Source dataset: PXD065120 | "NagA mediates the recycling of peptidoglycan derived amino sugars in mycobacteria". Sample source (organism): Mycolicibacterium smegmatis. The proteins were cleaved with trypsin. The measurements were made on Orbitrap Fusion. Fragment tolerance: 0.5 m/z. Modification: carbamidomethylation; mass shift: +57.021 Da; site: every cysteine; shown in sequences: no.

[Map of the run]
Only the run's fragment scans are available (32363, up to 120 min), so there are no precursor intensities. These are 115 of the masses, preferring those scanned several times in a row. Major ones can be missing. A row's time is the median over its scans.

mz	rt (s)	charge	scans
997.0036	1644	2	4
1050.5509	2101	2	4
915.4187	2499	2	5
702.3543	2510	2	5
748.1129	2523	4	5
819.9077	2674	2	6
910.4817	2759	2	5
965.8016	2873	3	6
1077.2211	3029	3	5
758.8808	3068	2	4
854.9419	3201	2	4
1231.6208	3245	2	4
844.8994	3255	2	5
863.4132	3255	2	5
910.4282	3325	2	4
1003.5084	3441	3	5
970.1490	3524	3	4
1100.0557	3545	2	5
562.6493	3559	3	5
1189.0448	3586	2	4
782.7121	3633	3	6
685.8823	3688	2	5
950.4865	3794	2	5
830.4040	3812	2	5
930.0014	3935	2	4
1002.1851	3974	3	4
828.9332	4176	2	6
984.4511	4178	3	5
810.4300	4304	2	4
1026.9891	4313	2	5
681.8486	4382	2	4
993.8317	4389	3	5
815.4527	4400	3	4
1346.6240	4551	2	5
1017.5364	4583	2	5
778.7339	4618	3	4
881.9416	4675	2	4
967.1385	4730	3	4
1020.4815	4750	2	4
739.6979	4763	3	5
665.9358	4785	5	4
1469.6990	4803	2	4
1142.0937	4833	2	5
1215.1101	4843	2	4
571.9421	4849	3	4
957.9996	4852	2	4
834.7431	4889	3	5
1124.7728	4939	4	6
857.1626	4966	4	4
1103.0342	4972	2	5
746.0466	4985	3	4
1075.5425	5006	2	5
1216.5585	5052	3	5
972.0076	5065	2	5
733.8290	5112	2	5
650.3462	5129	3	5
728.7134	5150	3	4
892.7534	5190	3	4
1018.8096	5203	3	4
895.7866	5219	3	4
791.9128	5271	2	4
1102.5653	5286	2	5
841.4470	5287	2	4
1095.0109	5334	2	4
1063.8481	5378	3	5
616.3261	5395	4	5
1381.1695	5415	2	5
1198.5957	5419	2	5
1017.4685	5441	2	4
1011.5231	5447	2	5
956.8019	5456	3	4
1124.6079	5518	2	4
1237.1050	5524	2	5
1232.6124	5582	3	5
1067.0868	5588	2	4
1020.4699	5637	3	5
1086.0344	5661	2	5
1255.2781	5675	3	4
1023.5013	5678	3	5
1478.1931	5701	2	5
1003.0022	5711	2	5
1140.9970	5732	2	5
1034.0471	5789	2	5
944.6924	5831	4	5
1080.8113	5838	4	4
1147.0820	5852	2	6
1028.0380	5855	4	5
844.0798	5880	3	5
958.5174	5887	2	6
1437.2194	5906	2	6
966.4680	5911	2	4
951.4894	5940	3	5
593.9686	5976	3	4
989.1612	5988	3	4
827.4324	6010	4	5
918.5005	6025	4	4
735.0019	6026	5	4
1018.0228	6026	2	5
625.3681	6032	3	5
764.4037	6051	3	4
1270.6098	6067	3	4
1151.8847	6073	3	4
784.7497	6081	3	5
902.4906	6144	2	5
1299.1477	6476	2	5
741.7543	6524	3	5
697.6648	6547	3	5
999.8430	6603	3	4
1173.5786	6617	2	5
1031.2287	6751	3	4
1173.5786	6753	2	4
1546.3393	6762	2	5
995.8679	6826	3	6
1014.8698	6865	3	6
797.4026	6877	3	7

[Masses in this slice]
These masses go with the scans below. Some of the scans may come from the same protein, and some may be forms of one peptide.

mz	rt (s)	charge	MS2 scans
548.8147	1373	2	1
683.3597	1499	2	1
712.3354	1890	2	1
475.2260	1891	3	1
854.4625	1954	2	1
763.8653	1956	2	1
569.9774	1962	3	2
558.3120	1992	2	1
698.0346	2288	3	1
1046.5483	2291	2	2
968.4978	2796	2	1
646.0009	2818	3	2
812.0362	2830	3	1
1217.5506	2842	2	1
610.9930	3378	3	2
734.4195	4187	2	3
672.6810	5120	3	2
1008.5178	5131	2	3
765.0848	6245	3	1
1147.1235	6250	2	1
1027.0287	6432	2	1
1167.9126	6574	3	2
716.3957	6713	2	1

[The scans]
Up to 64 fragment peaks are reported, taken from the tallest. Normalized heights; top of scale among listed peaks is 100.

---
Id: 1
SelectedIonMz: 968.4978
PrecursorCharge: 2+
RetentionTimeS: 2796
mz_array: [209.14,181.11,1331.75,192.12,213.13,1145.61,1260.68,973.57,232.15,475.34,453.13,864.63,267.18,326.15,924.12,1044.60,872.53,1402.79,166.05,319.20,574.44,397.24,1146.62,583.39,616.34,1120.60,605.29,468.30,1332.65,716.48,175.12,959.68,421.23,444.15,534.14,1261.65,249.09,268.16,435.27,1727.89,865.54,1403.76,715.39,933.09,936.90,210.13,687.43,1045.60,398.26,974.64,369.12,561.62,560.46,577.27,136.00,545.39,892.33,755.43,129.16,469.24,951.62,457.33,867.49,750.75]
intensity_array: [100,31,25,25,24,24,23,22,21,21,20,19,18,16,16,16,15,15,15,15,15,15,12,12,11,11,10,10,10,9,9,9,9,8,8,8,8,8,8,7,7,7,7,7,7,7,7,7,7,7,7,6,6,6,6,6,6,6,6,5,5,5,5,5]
Fragment assignments:
175.12	y1 +R
232.15	y2 +G
319.20	y3 +S
475.34	y5 +GV
574.44	y6 +V
687.43	y7 +I
872.53	y9 +GQ
973.57	y10 +T
1044.60	y11 +A
1145.61	y12 +T
1260.68	y13 +D
1331.75	y14 +A
1402.79	y15 +A
1727.89	y18 +PDL
864.63	y18^2
933.09	y19^2 +H
209.14	b2 +AH
421.23	b4 +PD
605.29	b6 +LA
892.33	b9 +ADT
457.33	y5-H2O
924.12	y19-H2O^2
192.12	b2-NH3
181.11	a2
577.27	a6
959.68	p-H2O^2
974.64	y10+i
1045.60	y11+i
1146.62	y12+i
1261.65	y13+i
1332.65	y14+i
1403.76	y15+i
Top candidate: AHPDLAADTATGQIVGVSGR, probability 0.99

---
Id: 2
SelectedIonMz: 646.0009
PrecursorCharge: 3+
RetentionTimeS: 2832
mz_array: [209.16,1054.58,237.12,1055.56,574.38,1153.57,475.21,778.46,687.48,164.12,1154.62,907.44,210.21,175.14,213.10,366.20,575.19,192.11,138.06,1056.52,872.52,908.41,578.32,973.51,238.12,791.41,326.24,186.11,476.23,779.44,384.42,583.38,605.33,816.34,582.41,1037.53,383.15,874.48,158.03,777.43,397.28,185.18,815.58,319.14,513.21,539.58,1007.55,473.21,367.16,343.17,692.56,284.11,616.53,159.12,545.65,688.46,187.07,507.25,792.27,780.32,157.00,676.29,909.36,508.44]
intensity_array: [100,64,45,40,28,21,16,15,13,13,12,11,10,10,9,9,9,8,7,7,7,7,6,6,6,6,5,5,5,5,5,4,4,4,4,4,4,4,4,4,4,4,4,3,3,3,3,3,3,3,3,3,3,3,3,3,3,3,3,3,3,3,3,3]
The same neutral mass as scan 1, in a different charge state. Shared peaks include that scan's b6, y1, y3, y5, y6, y7, y9 and y10.
Fragment assignments:
175.14	y1 +R
319.14	y3 +SG
475.21	y5 +GV
574.38	y6 +V
687.48	y7 +I
815.58	y8 +Q
872.52	y9 +G
973.51	y10 +T
209.16	b2 +AH
605.33	b6
676.29	b7 +A
791.41	b8 +D
874.48	b9-H2O
476.23	y5+i
575.19	y6+i
688.46	y7+i
792.27	b8+i
Top candidate: AHPDLAADTATGQIVGVSGR, probability 0.99

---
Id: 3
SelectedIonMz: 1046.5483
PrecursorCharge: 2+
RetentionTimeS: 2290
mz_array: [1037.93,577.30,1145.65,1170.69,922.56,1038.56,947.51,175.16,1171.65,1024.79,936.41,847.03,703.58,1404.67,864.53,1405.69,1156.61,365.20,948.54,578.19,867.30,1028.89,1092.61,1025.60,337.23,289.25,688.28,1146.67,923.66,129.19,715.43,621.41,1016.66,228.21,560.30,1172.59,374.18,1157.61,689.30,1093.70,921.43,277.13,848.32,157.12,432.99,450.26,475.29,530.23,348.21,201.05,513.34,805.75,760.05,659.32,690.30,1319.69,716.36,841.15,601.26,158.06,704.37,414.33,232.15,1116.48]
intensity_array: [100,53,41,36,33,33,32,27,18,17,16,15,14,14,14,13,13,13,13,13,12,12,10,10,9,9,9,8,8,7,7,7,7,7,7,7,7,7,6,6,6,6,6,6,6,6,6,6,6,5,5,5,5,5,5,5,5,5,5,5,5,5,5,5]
Compared with scan 1, the neutral mass is about 156.10 Da heavier. The peaks in common include that scan's y1, y2, y5, y12 and y18^2. Shifted by that mass: that scan's b2 to 365.20 (b3 here), b4 to 577.30 (b5 here).
Fragment assignments:
175.16	y1 +R
232.15	y2 +G
475.29	y5 +GVS
1145.65	y12
864.53	y18^2
228.21	b2 +RA
365.20	b3 +H
577.30	b5 +PD
947.51	b9
703.58	b14^2
157.12	y1-H2O
348.21	b3-NH3
560.30	b5-NH3
129.19	a1
337.23	a3
1037.93	p-H2O^2
578.19	b5+i
948.54	b9+i
1146.67	y12+i
Top candidate: RAHPDLAADTATGQIVGVSGR, probability 0.99

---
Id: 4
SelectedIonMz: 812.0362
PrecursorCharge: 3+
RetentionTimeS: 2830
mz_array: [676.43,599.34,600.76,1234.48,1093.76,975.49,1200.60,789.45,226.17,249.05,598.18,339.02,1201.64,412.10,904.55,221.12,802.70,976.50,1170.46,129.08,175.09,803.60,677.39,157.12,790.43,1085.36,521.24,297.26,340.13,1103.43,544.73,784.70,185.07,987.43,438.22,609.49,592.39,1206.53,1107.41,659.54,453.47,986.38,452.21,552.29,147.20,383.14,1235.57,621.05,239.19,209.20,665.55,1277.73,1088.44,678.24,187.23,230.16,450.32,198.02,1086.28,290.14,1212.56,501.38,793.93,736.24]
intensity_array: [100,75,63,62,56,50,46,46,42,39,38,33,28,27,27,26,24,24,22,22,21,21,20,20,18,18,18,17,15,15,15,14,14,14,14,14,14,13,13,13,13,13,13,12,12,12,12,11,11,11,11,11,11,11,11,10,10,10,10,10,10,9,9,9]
Fragment assignments:
175.09	y1 +R
450.32	y3 +QF
290.14	y4^2 +E
676.43	y5 +P
339.02	y5^2
789.45	y6 +I
904.55	y7 +D
975.49	y8 +A
1103.43	y9 +Q
552.29	y9^2
1200.60	y10 +P
600.76	y10^2
1093.76	y19^2
249.05	b2 +M[Oxidation]T
1234.48	b11
157.12	y1-H2O
1088.44	b10-H2O
544.73	b10-H2O^2
221.12	a2
677.39	y5+i
790.43	y6+i
976.50	y8+i
1201.64	y10+i
1235.57	b11+i
Top candidate: M[Oxidation]TPADRDDTSQPQADIPEQFR, probability 0.99

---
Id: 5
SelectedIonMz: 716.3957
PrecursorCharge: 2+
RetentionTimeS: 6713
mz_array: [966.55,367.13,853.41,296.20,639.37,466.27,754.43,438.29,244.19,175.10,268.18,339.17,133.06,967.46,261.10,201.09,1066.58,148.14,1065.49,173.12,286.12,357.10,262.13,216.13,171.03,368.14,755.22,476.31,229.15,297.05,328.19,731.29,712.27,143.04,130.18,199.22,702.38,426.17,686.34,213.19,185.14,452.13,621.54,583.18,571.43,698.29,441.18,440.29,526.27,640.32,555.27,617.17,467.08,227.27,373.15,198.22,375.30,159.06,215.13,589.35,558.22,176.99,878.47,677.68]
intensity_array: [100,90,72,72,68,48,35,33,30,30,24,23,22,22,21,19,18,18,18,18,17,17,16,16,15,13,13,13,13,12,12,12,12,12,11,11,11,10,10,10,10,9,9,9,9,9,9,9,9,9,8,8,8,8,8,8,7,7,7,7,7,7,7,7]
Fragment assignments:
175.10	y1 +R
262.13	y2 +S
375.30	y3 +I
476.31	y4 +T
639.37	y5 +Y
754.43	y6 +D
853.41	y7 +V
966.55	y8 +L
1065.49	y9 +V
296.20	b3 +[Gln->pyro-Glu]-QAL
367.13	b4 +A
466.27	b5 +V
268.18	a3
339.17	a4
438.29	a5
368.14	b4+i
467.08	b5+i
640.32	y5+i
967.46	y8+i
Top candidate: [Gln->pyro-Glu]-QALAVLVDYTISR, probability 0.99

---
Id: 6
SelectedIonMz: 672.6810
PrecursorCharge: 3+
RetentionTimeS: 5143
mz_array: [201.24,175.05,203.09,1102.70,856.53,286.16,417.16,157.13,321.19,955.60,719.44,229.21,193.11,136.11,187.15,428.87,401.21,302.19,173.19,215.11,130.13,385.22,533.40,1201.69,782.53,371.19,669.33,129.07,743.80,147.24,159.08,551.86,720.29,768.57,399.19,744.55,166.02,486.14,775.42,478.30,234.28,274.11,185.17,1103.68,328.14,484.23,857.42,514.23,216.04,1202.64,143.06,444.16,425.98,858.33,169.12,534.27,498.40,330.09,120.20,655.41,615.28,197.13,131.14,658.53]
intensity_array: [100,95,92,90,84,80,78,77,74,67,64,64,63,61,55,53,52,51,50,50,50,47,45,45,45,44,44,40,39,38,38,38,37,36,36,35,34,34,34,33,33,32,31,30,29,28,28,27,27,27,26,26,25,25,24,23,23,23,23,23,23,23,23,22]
Fragment assignments:
147.24	y1 +K
234.28	y2 +S
321.19	y3 +S
533.40	y5 +VI
719.44	y7 +GE
856.53	y8 +H
955.60	y9 +V
478.30	y9^2
1102.70	y10 +F
551.86	y10^2
1201.69	y11 +V
743.80	y14^2 +GDI
203.09	b2 +SD
302.19	b3 +V
417.16	b4 +D
399.19	b4-H2O
175.05	a2
274.11	a3
120.20	imm F
720.29	y7+i
857.42	y8+i
1103.68	y10+i
1202.64	y11+i
Top candidate: SDVDLGDIVFVHGEVISSK, probability 0.99

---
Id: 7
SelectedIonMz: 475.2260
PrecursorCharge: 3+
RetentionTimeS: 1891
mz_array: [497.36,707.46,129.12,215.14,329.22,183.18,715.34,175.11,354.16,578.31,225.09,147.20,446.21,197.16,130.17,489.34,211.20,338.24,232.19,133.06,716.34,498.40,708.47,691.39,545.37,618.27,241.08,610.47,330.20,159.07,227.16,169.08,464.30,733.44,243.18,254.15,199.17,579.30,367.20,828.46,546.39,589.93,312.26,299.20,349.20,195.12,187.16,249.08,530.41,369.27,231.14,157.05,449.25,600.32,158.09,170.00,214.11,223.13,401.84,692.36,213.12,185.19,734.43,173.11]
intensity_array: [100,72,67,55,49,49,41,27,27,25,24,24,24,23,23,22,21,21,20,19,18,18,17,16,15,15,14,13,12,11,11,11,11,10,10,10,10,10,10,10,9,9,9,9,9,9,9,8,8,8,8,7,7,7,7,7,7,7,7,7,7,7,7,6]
Fragment assignments:
175.11	y1 +R
232.19	y2 +G
329.22	y3 +P
489.34	y4 +C
618.27	y5 +E
715.34	y6 +P
828.46	y7 +L
157.05	y1-H2O
214.11	y2-H2O
215.14	y2-NH3
600.32	y5-H2O
241.08	b2-H2O
354.16	b3-H2O
578.31	b5-H2O
691.39	b6-H2O
231.14	a2
579.30	b5-H2O+i
692.36	b6-H2O+i
716.34	y6+i
Top candidate: EELSHLPECPGR, probability 0.99

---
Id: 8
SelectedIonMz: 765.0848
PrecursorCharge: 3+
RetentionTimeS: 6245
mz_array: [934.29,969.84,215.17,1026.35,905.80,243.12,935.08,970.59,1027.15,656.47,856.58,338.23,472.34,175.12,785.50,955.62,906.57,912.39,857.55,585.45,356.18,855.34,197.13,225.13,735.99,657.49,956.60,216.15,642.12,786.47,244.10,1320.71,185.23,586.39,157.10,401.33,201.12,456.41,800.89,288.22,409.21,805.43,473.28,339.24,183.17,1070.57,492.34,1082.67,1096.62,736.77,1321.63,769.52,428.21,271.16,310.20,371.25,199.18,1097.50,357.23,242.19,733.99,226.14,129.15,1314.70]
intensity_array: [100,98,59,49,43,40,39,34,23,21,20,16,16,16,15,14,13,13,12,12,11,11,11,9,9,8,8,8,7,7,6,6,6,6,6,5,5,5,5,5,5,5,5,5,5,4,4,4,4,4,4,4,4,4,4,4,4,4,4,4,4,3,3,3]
Fragment assignments:
175.12	y1 +R
288.22	y2 +L
401.33	y3 +L
201.12	y3^2
472.34	y4 +A
585.45	y5 +L
656.47	y6 +A
785.50	y7 +E
856.58	y8 +A
955.62	y9 +V
1070.57	y10 +D
1314.70	y12 +DE
735.99	y13^2 +R
800.89	y14^2 +E
905.80	y16^2 +PI
934.29	y17^2 +G
969.84	y18^2 +A
1026.35	y19^2 +L
1082.67	y20^2 +L
243.12	b2 +EL
356.18	b3 +L
855.34	b16^2
157.10	y1-H2O
271.16	y2-NH3
225.13	b2-H2O
338.23	b3-H2O
409.21	b4-H2O
805.43	b8-H2O
1320.71	b12-H2O
215.17	a2
357.23	b3+i
473.28	y4+i
586.39	y5+i
657.49	y6+i
786.47	y7+i
857.55	y8+i
956.60	y9+i
Top candidate: ELLAGPIERDEDVAEALALLR, probability 0.99

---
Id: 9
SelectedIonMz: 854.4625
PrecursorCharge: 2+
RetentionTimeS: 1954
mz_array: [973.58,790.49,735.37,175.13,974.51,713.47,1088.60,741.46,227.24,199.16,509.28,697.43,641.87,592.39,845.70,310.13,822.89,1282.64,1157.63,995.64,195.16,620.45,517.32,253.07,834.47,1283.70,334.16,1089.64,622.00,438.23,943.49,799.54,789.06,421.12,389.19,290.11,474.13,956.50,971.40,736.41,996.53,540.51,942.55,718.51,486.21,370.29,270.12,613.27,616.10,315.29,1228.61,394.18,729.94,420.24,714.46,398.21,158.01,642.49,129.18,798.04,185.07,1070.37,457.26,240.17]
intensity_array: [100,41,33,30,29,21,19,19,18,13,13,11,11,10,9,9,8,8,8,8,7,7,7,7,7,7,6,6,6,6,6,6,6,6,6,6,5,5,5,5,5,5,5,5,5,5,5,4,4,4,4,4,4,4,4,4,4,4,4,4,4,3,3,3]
Fragment assignments:
175.13	y1 +R
290.11	y2 +D
389.19	y3 +V
517.32	y4 +K
713.47	y6 +PV
973.58	y8 +PY
1088.60	y9 +D
1282.64	y11 +GH
641.87	y11^2
741.46	y13^2 +AQ
798.04	y14^2 +L
227.24	b2 +LL
620.45	b6
735.37	b7 +D
995.64	b9 +PY
956.50	y8-NH3
718.51	b7-NH3
199.16	a2
398.21	a4
592.39	a6
845.70	p-H2O^2
714.46	y6+i
736.41	b7+i
974.51	y8+i
996.53	b9+i
1089.64	y9+i
1283.70	y11+i
Top candidate: LLAQGHDPYPVKVDR, probability 0.99

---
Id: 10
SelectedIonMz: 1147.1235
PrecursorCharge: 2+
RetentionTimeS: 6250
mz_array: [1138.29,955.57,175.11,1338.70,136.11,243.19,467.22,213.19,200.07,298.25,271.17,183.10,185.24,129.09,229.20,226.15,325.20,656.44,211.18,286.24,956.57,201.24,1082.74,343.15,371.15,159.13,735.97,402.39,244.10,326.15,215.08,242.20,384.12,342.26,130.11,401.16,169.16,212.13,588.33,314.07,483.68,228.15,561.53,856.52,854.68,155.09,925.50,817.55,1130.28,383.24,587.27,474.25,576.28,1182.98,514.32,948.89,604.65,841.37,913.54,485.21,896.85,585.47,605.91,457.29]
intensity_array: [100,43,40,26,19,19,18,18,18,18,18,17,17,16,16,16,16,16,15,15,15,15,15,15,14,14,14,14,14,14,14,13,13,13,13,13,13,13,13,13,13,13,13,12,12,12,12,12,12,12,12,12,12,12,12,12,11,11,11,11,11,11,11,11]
The same neutral mass as scan 8, at another charge and at about the same time. The peaks in common include that scan's y1, y3, y5, y6, y8, y9, y13^2 and y20^2.
Fragment assignments:
175.11	y1 +R
401.16	y3 +LL
585.47	y5 +LA
656.44	y6 +A
856.52	y8 +AE
955.57	y9 +V
735.97	y13^2
1082.74	y20^2
243.19	b2 +EL
1338.70	b12
271.17	y2-NH3
383.24	y3-H2O
215.08	a2
1138.29	p-H2O^2
956.57	y9+i
Top candidate: ELLAGPIERDEDVAEALALLR, probability 0.90

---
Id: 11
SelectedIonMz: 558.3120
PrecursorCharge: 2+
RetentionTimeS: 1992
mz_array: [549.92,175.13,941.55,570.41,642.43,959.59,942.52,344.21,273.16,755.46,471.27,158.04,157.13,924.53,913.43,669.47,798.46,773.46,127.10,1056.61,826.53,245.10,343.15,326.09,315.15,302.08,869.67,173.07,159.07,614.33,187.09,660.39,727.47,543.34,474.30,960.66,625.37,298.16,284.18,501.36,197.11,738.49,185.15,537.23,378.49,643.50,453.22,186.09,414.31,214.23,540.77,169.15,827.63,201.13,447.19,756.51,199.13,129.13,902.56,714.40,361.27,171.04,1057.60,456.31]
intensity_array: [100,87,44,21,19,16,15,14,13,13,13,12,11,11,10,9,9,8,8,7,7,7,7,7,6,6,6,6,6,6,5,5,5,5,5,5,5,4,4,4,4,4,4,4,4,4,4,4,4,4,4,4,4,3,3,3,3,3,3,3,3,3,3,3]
Fragment assignments:
175.13	y1 +R
361.27	y3 +AD
474.30	y4 +L
660.39	y6 +SV
773.46	y7 +L
902.56	y8 +E
959.59	y9 +G
214.23	b2 +RG
543.34	b5 +ELS
642.43	b6 +V
755.46	b7 +L
826.53	b8 +A
941.55	b9 +D
157.13	y1-H2O
158.04	y1-NH3
273.16	y2-NH3
344.21	y3-NH3
197.11	b2-NH3
326.09	b3-NH3
625.37	b6-NH3
738.49	b7-NH3
924.53	b9-NH3
129.13	a1
315.15	a3
727.47	a7
798.46	a8
471.27	b9^2 or y9-H2O^2
643.50	b6+i
827.63	b8+i
960.66	y9+i
Top candidate: RGELSVLADR, probability 0.99

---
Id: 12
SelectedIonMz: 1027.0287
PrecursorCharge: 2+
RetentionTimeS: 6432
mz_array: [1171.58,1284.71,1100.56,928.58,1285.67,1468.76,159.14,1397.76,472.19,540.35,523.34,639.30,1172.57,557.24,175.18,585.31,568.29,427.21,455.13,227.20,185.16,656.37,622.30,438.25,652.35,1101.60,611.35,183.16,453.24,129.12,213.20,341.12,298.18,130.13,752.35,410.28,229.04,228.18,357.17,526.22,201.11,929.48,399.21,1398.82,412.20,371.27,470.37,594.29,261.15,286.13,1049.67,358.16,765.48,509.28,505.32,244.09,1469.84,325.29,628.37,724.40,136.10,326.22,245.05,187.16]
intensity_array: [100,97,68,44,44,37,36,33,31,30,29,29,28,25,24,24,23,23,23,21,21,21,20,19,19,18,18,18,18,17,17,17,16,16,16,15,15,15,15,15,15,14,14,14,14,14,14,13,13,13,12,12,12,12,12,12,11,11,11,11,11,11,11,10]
Fragment assignments:
175.18	y1 +R
505.32	y5
652.35	y6 +F
765.48	y7 +L
928.58	y8 +Y
1100.56	y10 +GD
1171.58	y11 +A
1284.71	y12 +L
1397.76	y13 +I
1468.76	y14 +A
244.09	b2 +WG
358.16	b3 +N
472.19	b4 +N
585.31	b5 +I
656.37	b6 +A
341.12	b3-NH3
455.13	b4-NH3
568.29	b5-NH3
639.30	b6-NH3
752.35	b7-NH3
557.24	a5
628.37	a6
136.10	imm Y
929.48	y8+i
1101.60	y10+i
1172.57	y11+i
1285.67	y12+i
1398.82	y13+i
1469.84	y14+i
Top candidate: WGNNIAILAGDYLFATASR, probability 0.99

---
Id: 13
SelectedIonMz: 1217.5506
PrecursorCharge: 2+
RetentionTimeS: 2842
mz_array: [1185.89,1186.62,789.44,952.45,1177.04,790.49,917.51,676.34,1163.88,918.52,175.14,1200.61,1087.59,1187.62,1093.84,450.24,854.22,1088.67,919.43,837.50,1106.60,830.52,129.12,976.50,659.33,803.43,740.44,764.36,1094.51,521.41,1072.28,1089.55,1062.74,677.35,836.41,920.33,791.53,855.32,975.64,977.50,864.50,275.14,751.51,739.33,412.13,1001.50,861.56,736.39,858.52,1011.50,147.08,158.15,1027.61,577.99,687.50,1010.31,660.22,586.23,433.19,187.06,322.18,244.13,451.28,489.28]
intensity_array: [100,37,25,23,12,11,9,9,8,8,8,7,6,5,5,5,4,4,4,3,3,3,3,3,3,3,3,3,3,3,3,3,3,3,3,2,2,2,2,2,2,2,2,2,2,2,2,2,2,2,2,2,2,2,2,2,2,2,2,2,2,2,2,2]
Same neutral mass as scan 4, at another charge and at about the same time. Shared peaks include scan 4's y1, y3, y5, y6, y8 and y10.
Fragment assignments:
175.14	y1 +R
322.18	y2 +F
450.24	y3 +Q
676.34	y5 +PE
789.44	y6 +I
975.64	y8 +AD
1200.61	y10 +PQ
803.43	b7
1106.60	b10 +DTS
158.15	y1-NH3
433.19	y3-NH3
659.33	y5-NH3
1001.50	b9-H2O
451.28	y3+i
660.22	y5-NH3+i
677.35	y5+i
790.49	y6+i
Top candidate: M[Oxidation]TPADRDDTSQPQADIPEQFR, probability 0.99

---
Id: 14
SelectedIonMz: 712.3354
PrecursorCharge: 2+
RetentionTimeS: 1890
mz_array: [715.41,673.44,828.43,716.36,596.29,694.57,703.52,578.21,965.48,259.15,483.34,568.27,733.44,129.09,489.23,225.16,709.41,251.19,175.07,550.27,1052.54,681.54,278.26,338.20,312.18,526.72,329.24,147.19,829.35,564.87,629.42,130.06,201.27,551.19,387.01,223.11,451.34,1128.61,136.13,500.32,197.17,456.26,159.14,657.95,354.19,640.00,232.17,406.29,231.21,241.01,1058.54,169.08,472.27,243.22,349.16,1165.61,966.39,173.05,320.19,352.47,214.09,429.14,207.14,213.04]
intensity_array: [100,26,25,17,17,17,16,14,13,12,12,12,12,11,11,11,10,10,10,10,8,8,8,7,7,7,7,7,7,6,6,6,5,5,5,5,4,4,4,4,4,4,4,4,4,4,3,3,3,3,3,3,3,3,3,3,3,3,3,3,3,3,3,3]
Same neutral mass as scan 7, at another charge and at about the same time. Shared peaks include scan 7's y1, y2, y3, y4, y6 and y7.
Fragment assignments:
175.07	y1 +R
232.17	y2 +G
329.24	y3 +P
489.23	y4 +C
715.41	y6 +PE
828.43	y7 +L
965.48	y8 +H
483.34	y8^2
1052.54	y9 +S
1165.61	y10 +L
259.15	b2 +EE
596.29	b5 +LSH
709.41	b6 +L
214.09	y2-H2O
312.18	y3-NH3
472.27	y4-NH3
241.01	b2-H2O
354.19	b3-H2O
578.21	b5-H2O
231.21	a2
568.27	a5
703.52	p-H2O^2
716.36	y6+i
829.35	y7+i
966.39	y8+i
Top candidate: EELSHLPECPGR, probability 0.99

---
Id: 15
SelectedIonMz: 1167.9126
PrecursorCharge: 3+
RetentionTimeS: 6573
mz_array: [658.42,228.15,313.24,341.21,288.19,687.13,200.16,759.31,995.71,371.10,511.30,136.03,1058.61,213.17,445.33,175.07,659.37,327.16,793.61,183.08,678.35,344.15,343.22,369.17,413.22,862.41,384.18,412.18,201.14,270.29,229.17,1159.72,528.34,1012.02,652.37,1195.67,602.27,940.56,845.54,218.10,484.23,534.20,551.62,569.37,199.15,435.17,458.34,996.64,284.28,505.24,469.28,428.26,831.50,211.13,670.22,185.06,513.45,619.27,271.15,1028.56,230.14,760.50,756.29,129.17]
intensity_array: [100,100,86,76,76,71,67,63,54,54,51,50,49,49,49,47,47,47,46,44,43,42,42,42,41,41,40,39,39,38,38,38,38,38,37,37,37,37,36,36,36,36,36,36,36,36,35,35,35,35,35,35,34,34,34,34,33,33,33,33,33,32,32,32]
Fragment assignments:
175.07	y1 +R
288.19	y2 +L
658.42	y6
759.31	y7 +T
228.15	b3 +LGG
341.21	b4 +I
200.16	a3
659.37	y6+i
760.50	y7+i
Top candidate: LGGIVGTAFQIADDIIDIDSDPDESGKTPGTDLR, probability 0.60; something else, probability 0.40

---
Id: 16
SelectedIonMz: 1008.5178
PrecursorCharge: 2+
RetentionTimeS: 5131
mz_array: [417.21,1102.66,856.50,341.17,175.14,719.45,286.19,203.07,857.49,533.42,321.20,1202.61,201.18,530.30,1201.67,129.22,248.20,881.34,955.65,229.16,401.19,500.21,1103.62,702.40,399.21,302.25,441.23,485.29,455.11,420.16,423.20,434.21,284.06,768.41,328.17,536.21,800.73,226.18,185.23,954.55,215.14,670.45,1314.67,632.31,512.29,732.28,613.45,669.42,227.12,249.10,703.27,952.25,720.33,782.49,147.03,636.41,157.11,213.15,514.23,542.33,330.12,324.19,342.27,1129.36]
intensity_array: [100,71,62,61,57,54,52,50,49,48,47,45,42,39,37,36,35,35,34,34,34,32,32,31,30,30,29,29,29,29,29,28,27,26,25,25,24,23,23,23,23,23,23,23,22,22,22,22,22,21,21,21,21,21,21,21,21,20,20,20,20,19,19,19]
The same neutral mass as scan 6, in a different charge state and at about the same time. The peaks in common include scan 6's y1, y3, y5, y7, y8, y9, y10 and y11.
Fragment assignments:
147.03	y1 +K
321.20	y3 +SS
434.21	y4 +I
533.42	y5 +V
719.45	y7 +GE
856.50	y8 +H
955.65	y9 +V
1102.66	y10 +F
1201.67	y11 +V
1314.67	y12 +I
800.73	y15^2 +LGD
203.07	b2 +SD
302.25	b3 +V
417.21	b4 +D
530.30	b5 +L
702.40	b7 +GD
129.22	y1-H2O
185.23	b2-H2O
399.21	b4-H2O
512.29	b5-H2O
175.14	a2
720.33	y7+i
1103.62	y10+i
Top candidate: SDVDLGDIVFVHGEVISSK, probability 0.99

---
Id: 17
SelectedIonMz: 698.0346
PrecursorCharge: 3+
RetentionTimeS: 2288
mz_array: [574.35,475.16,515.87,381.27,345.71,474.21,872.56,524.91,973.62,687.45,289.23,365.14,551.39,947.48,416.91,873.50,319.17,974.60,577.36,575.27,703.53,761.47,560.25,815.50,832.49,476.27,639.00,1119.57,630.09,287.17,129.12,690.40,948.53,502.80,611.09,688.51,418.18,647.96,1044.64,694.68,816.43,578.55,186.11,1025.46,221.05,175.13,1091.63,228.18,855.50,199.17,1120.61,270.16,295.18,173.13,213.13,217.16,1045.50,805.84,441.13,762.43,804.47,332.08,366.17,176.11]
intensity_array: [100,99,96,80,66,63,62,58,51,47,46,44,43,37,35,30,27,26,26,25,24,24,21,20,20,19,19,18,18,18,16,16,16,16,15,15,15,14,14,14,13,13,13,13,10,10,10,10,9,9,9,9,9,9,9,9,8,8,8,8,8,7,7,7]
Same neutral mass as scan 3, in a different charge state and at about the same time. Recurring here: that scan's b2, b3, b5, b9, b14^2, y1 and y5.
Fragment assignments:
175.13	y1 +R
319.17	y3 +SG
418.18	y4 +V
475.16	y5 +G
574.35	y6 +V
687.45	y7 +I
815.50	y8 +Q
872.56	y9 +G
973.62	y10 +T
1044.64	y11 +A
228.18	b2 +RA
365.14	b3 +H
577.36	b5 +PD
289.23	b5^2
690.40	b6 +L
345.71	b6^2
761.47	b7 +A
381.27	b7^2
832.49	b8 +A
416.91	b8^2
947.48	b9 +D
474.21	b9^2
524.91	b10^2 +T
1119.57	b11 +A
611.09	b12^2 +T
703.53	b14^2 +GQ
515.87	b10-H2O^2
551.39	b11-H2O^2
129.12	a1
804.47	a8
560.25	b5-NH3 or b11^2
855.50	y9-NH3 or y18-H2O^2
366.17	b3+i
476.27	y5+i
575.27	y6+i
578.55	b5+i
688.51	y7+i
762.43	b7+i
816.43	y8+i
873.50	y9+i
948.53	b9+i
974.60	y10+i
1045.50	y11+i
1120.61	b11+i
Top candidate: RAHPDLAADTATGQIVGVSGR, probability 0.99

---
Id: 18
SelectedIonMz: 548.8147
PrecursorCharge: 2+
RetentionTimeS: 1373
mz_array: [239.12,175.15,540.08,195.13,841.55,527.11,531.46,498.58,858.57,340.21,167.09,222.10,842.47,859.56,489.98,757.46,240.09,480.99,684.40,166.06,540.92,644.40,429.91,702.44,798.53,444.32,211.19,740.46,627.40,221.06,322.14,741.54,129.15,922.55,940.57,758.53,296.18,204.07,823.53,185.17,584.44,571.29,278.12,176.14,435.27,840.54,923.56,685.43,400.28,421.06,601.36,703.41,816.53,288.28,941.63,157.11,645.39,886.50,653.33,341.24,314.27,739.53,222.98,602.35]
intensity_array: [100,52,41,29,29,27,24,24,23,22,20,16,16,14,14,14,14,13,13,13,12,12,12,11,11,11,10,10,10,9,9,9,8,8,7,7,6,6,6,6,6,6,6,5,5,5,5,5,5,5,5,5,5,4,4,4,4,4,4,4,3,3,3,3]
Fragment assignments:
175.15	y1 +R
444.32	y3 +LR
644.40	y5 +AE
757.46	y6 +L
858.57	y7 +T
429.91	y7^2
498.58	y8^2 +H
239.12	b2 +TH
340.21	b3 +T
653.33	b6 +LAE
922.55	b8 +LR
157.11	y1-H2O
627.40	y5-NH3
739.53	y6-H2O
740.46	y6-NH3
840.54	y7-H2O
841.55	y7-NH3
221.06	b2-H2O
322.14	b3-H2O
435.27	b4-H2O
211.19	a2
540.08	p-H2O^2
645.39	y5+i
758.53	y6+i
842.47	y7-NH3+i
859.56	y7+i
923.56	b8+i
Top candidate: THTLAELRR, probability 0.99

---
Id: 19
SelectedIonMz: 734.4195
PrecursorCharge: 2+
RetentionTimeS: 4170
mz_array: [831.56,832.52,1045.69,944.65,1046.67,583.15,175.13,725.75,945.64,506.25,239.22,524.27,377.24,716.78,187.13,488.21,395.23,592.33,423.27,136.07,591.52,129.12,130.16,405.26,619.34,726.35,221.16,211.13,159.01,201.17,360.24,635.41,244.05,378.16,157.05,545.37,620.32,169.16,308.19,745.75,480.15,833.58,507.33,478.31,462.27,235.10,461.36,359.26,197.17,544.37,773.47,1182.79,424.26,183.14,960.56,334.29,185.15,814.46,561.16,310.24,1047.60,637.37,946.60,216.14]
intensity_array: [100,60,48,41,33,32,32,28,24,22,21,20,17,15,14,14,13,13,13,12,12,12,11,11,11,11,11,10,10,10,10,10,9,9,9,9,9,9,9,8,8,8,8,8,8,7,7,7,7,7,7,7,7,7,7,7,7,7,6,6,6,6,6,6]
Fragment assignments:
175.13	y1 +R
359.26	y3 +AL
635.41	y5 +LY
831.56	y7 +PV
944.65	y8 +L
1045.69	y9 +T
1182.79	y10 +H
187.13	b2 +EG
423.27	b4 +VH
524.27	b5 +T
637.37	b6 +L
946.60	b9 +PVL
814.46	y7-NH3
583.15	y10-H2O^2
169.16	b2-H2O
405.26	b4-H2O
506.25	b5-H2O
619.34	b6-H2O
159.01	a2
395.23	a4
725.75	p-H2O^2
136.07	imm Y
507.33	b5-H2O+i
832.52	y7+i
945.64	y8+i
1046.67	y9+i
Top candidate: EGVHTLPVLYALR, probability 0.99

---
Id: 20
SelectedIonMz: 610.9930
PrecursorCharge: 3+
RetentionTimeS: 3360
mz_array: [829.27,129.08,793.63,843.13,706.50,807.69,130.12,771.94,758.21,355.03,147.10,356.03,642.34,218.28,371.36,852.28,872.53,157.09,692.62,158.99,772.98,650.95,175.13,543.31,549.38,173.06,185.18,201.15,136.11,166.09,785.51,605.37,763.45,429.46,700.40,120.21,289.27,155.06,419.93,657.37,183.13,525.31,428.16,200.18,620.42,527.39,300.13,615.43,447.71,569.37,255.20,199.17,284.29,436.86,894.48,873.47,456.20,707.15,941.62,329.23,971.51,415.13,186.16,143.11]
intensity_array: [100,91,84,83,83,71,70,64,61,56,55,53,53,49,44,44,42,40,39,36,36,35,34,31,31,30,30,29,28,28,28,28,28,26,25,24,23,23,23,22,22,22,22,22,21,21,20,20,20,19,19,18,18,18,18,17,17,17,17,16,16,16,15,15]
Fragment assignments:
147.10	y1 +K
218.28	y2 +A
289.27	y3 +A
456.20	b4
543.31	b5 +S
941.62	b9
549.38	b10^2 +R
706.50	b12^2 +WQ
771.94	b13^2 +M
807.69	b14^2 +A
843.13	b15^2 +A
200.18	y2-H2O
201.15	y2-NH3
872.53	y7-H2O
525.31	b5-H2O
129.08	a1 or y1-H2O
642.34	b6 or b11^2
605.37	p-H2O^3
158.99	imm W
873.47	y7-H2O+i
Top candidate: RGELSVLADRWQMAAK, probability 0.99

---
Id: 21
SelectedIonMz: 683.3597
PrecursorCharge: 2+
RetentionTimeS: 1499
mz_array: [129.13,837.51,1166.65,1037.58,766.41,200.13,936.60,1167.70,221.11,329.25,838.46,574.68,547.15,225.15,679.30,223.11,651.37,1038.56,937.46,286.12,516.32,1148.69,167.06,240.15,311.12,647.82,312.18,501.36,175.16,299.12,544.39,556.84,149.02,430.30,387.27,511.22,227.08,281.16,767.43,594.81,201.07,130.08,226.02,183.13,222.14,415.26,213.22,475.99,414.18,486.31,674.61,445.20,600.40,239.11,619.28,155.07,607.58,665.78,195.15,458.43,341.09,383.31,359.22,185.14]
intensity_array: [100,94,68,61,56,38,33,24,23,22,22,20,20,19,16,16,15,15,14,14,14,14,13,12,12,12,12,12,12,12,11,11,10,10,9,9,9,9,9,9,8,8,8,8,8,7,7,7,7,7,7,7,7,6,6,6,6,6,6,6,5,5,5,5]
Fragment assignments:
175.16	y1 +R
445.20	y4 +AQA
516.32	y5 +A
679.30	y6 +Y
766.41	y7 +S
837.51	y8 +A
936.60	y9 +V
1037.58	y10 +T
1166.65	y11 +E
647.82	y12^2 +K
200.13	b2 +AK
329.25	b3 +E
430.30	b4 +T
600.40	b6 +VA
1148.69	y11-H2O
183.13	b2-NH3
311.12	b3-H2O
501.36	a5
674.61	p-H2O^2
767.43	y7+i
838.46	y8+i
937.46	y9+i
1038.56	y10+i
1167.70	y11+i
Top candidate: AKETVASYAAQAR, probability 0.99

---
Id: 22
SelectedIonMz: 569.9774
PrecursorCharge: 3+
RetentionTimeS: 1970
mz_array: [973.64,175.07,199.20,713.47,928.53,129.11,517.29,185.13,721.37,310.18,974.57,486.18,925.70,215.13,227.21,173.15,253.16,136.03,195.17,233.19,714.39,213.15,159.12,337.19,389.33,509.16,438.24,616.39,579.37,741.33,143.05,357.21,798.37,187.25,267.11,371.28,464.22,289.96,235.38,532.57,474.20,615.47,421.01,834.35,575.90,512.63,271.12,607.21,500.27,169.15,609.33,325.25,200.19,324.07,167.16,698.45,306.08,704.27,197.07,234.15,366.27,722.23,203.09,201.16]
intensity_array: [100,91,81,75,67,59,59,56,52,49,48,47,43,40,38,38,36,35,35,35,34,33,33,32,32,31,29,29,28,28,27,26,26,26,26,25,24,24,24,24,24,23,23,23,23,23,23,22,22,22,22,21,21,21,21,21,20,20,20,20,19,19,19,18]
Same neutral mass as scan 9, at another charge and at about the same time. Recurring here: scan 9's y1, y2, y3, y4, y6, y8, y13^2 and y14^2.
Fragment assignments:
175.07	y1 +R
289.96	y2 +D
389.33	y3 +V
195.17	y3^2
517.29	y4 +K
616.39	y5 +V
713.47	y6 +P
357.21	y6^2
973.64	y8 +PY
741.33	y13^2
798.37	y14^2 +L
532.57	y14^3
227.21	b2 +LL
371.28	y3-H2O
500.27	y4-NH3
199.20	a2
136.03	imm Y
714.39	y6+i
974.57	y8+i
Top candidate: LLAQGHDPYPVKVDR, probability 0.99

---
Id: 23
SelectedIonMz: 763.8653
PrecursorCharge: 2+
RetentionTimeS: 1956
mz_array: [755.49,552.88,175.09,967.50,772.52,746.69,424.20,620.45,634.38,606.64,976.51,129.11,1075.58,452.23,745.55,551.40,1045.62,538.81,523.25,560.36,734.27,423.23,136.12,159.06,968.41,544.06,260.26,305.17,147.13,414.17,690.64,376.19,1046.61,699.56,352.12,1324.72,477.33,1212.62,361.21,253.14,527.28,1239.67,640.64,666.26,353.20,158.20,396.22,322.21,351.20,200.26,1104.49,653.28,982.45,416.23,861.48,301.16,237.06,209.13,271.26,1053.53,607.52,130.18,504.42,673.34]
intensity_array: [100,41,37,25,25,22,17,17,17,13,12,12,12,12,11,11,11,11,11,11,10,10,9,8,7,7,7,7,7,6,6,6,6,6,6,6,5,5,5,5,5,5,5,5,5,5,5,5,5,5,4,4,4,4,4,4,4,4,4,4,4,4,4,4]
Fragment assignments:
147.13	y1 +K
260.26	y2 +L
423.23	y3 +Y
560.36	y4 +H
861.48	y7 +SVD
976.51	y8 +D
1075.58	y9 +V
1212.62	y10 +H
129.11	b2 +GA
200.26	b3 +A
452.23	b5 +DH
551.40	b6 +V
666.26	b7 +D
967.50	b10 +SVD
1104.49	b11 +H
552.88	b11^2
634.38	b12^2 +Y
424.20	a5
523.25	a6
1239.67	a12
136.12	imm Y
968.41	b10+i
Top candidate: GAADHVDSVDHYLK, probability 0.99

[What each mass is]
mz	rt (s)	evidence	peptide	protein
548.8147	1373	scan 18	THTLAELRR	lysS
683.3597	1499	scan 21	AKETVASYAAQAR	Bifunctional short chain isoprenyl diphosphate synthase (A0QRI9)
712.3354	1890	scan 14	EELSHLPECPGR	Bifunctional short chain isoprenyl diphosphate synthase (A0QRI9)
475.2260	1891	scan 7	EELSHLPECPGR	Bifunctional short chain isoprenyl diphosphate synthase (A0QRI9)
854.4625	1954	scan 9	LLAQGHDPYPVKVDR	lysS
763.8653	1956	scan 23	GAADHVDSVDHYLK	Bifunctional short chain isoprenyl diphosphate synthase (A0QRI9)
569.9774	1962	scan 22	LLAQGHDPYPVKVDR	lysS
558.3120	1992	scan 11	RGELSVLADR	lysS
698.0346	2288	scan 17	RAHPDLAADTATGQIVGVSGR	lysS
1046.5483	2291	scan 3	RAHPDLAADTATGQIVGVSGR	lysS
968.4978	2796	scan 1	AHPDLAADTATGQIVGVSGR	lysS
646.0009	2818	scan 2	AHPDLAADTATGQIVGVSGR	lysS
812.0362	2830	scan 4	M[Oxidation]TPADRDDTSQPQADIPEQFR	lysS
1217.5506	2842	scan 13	M[Oxidation]TPADRDDTSQPQADIPEQFR	lysS
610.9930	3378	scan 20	RGELSVLADRWQMAAK	lysS
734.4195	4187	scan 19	EGVHTLPVLYALR	Bifunctional short chain isoprenyl diphosphate synthase (A0QRI9)
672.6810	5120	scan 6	SDVDLGDIVFVHGEVISSK	lysS
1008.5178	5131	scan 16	SDVDLGDIVFVHGEVISSK	lysS
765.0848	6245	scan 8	ELLAGPIERDEDVAEALALLR	Bifunctional short chain isoprenyl diphosphate synthase (A0QRI9)
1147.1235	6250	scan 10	ELLAGPIERDEDVAEALALLR	Bifunctional short chain isoprenyl diphosphate synthase (A0QRI9)
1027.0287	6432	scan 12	WGNNIAILAGDYLFATASR	Bifunctional short chain isoprenyl diphosphate synthase (A0QRI9)
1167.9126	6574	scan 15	LGGIVGTAFQIADDIIDIDSDPDESGKTPGTDLR (uncertain)	Bifunctional short chain isoprenyl diphosphate synthase (A0QRI9), if the peptide is right
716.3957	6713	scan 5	[Gln->pyro-Glu]-QALAVLVDYTISR	Bifunctional short chain isoprenyl diphosphate synthase (A0QRI9)

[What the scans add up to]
- Scans 1, 2, 3, 4, 6, 9, 11, 13, 16, 17, 18, 20 and 22: 8 peptides of Lysine--tRNA ligase (lysS, A0R577). These scans cover residues 1-21, 30-73 and 115-149 of its 507 residues.
- Scans 5, 7, 8, 10, 12, 14, 19, 21 and 23: 7 peptides of Bifunctional short chain isoprenyl diphosphate synthase (MSMEG_1133, A0QRI9). These scans cover residues 110-128, 158-171, 239-251, 262-282 and 290-327 of its 329 residues. Scan 15 may belong here too.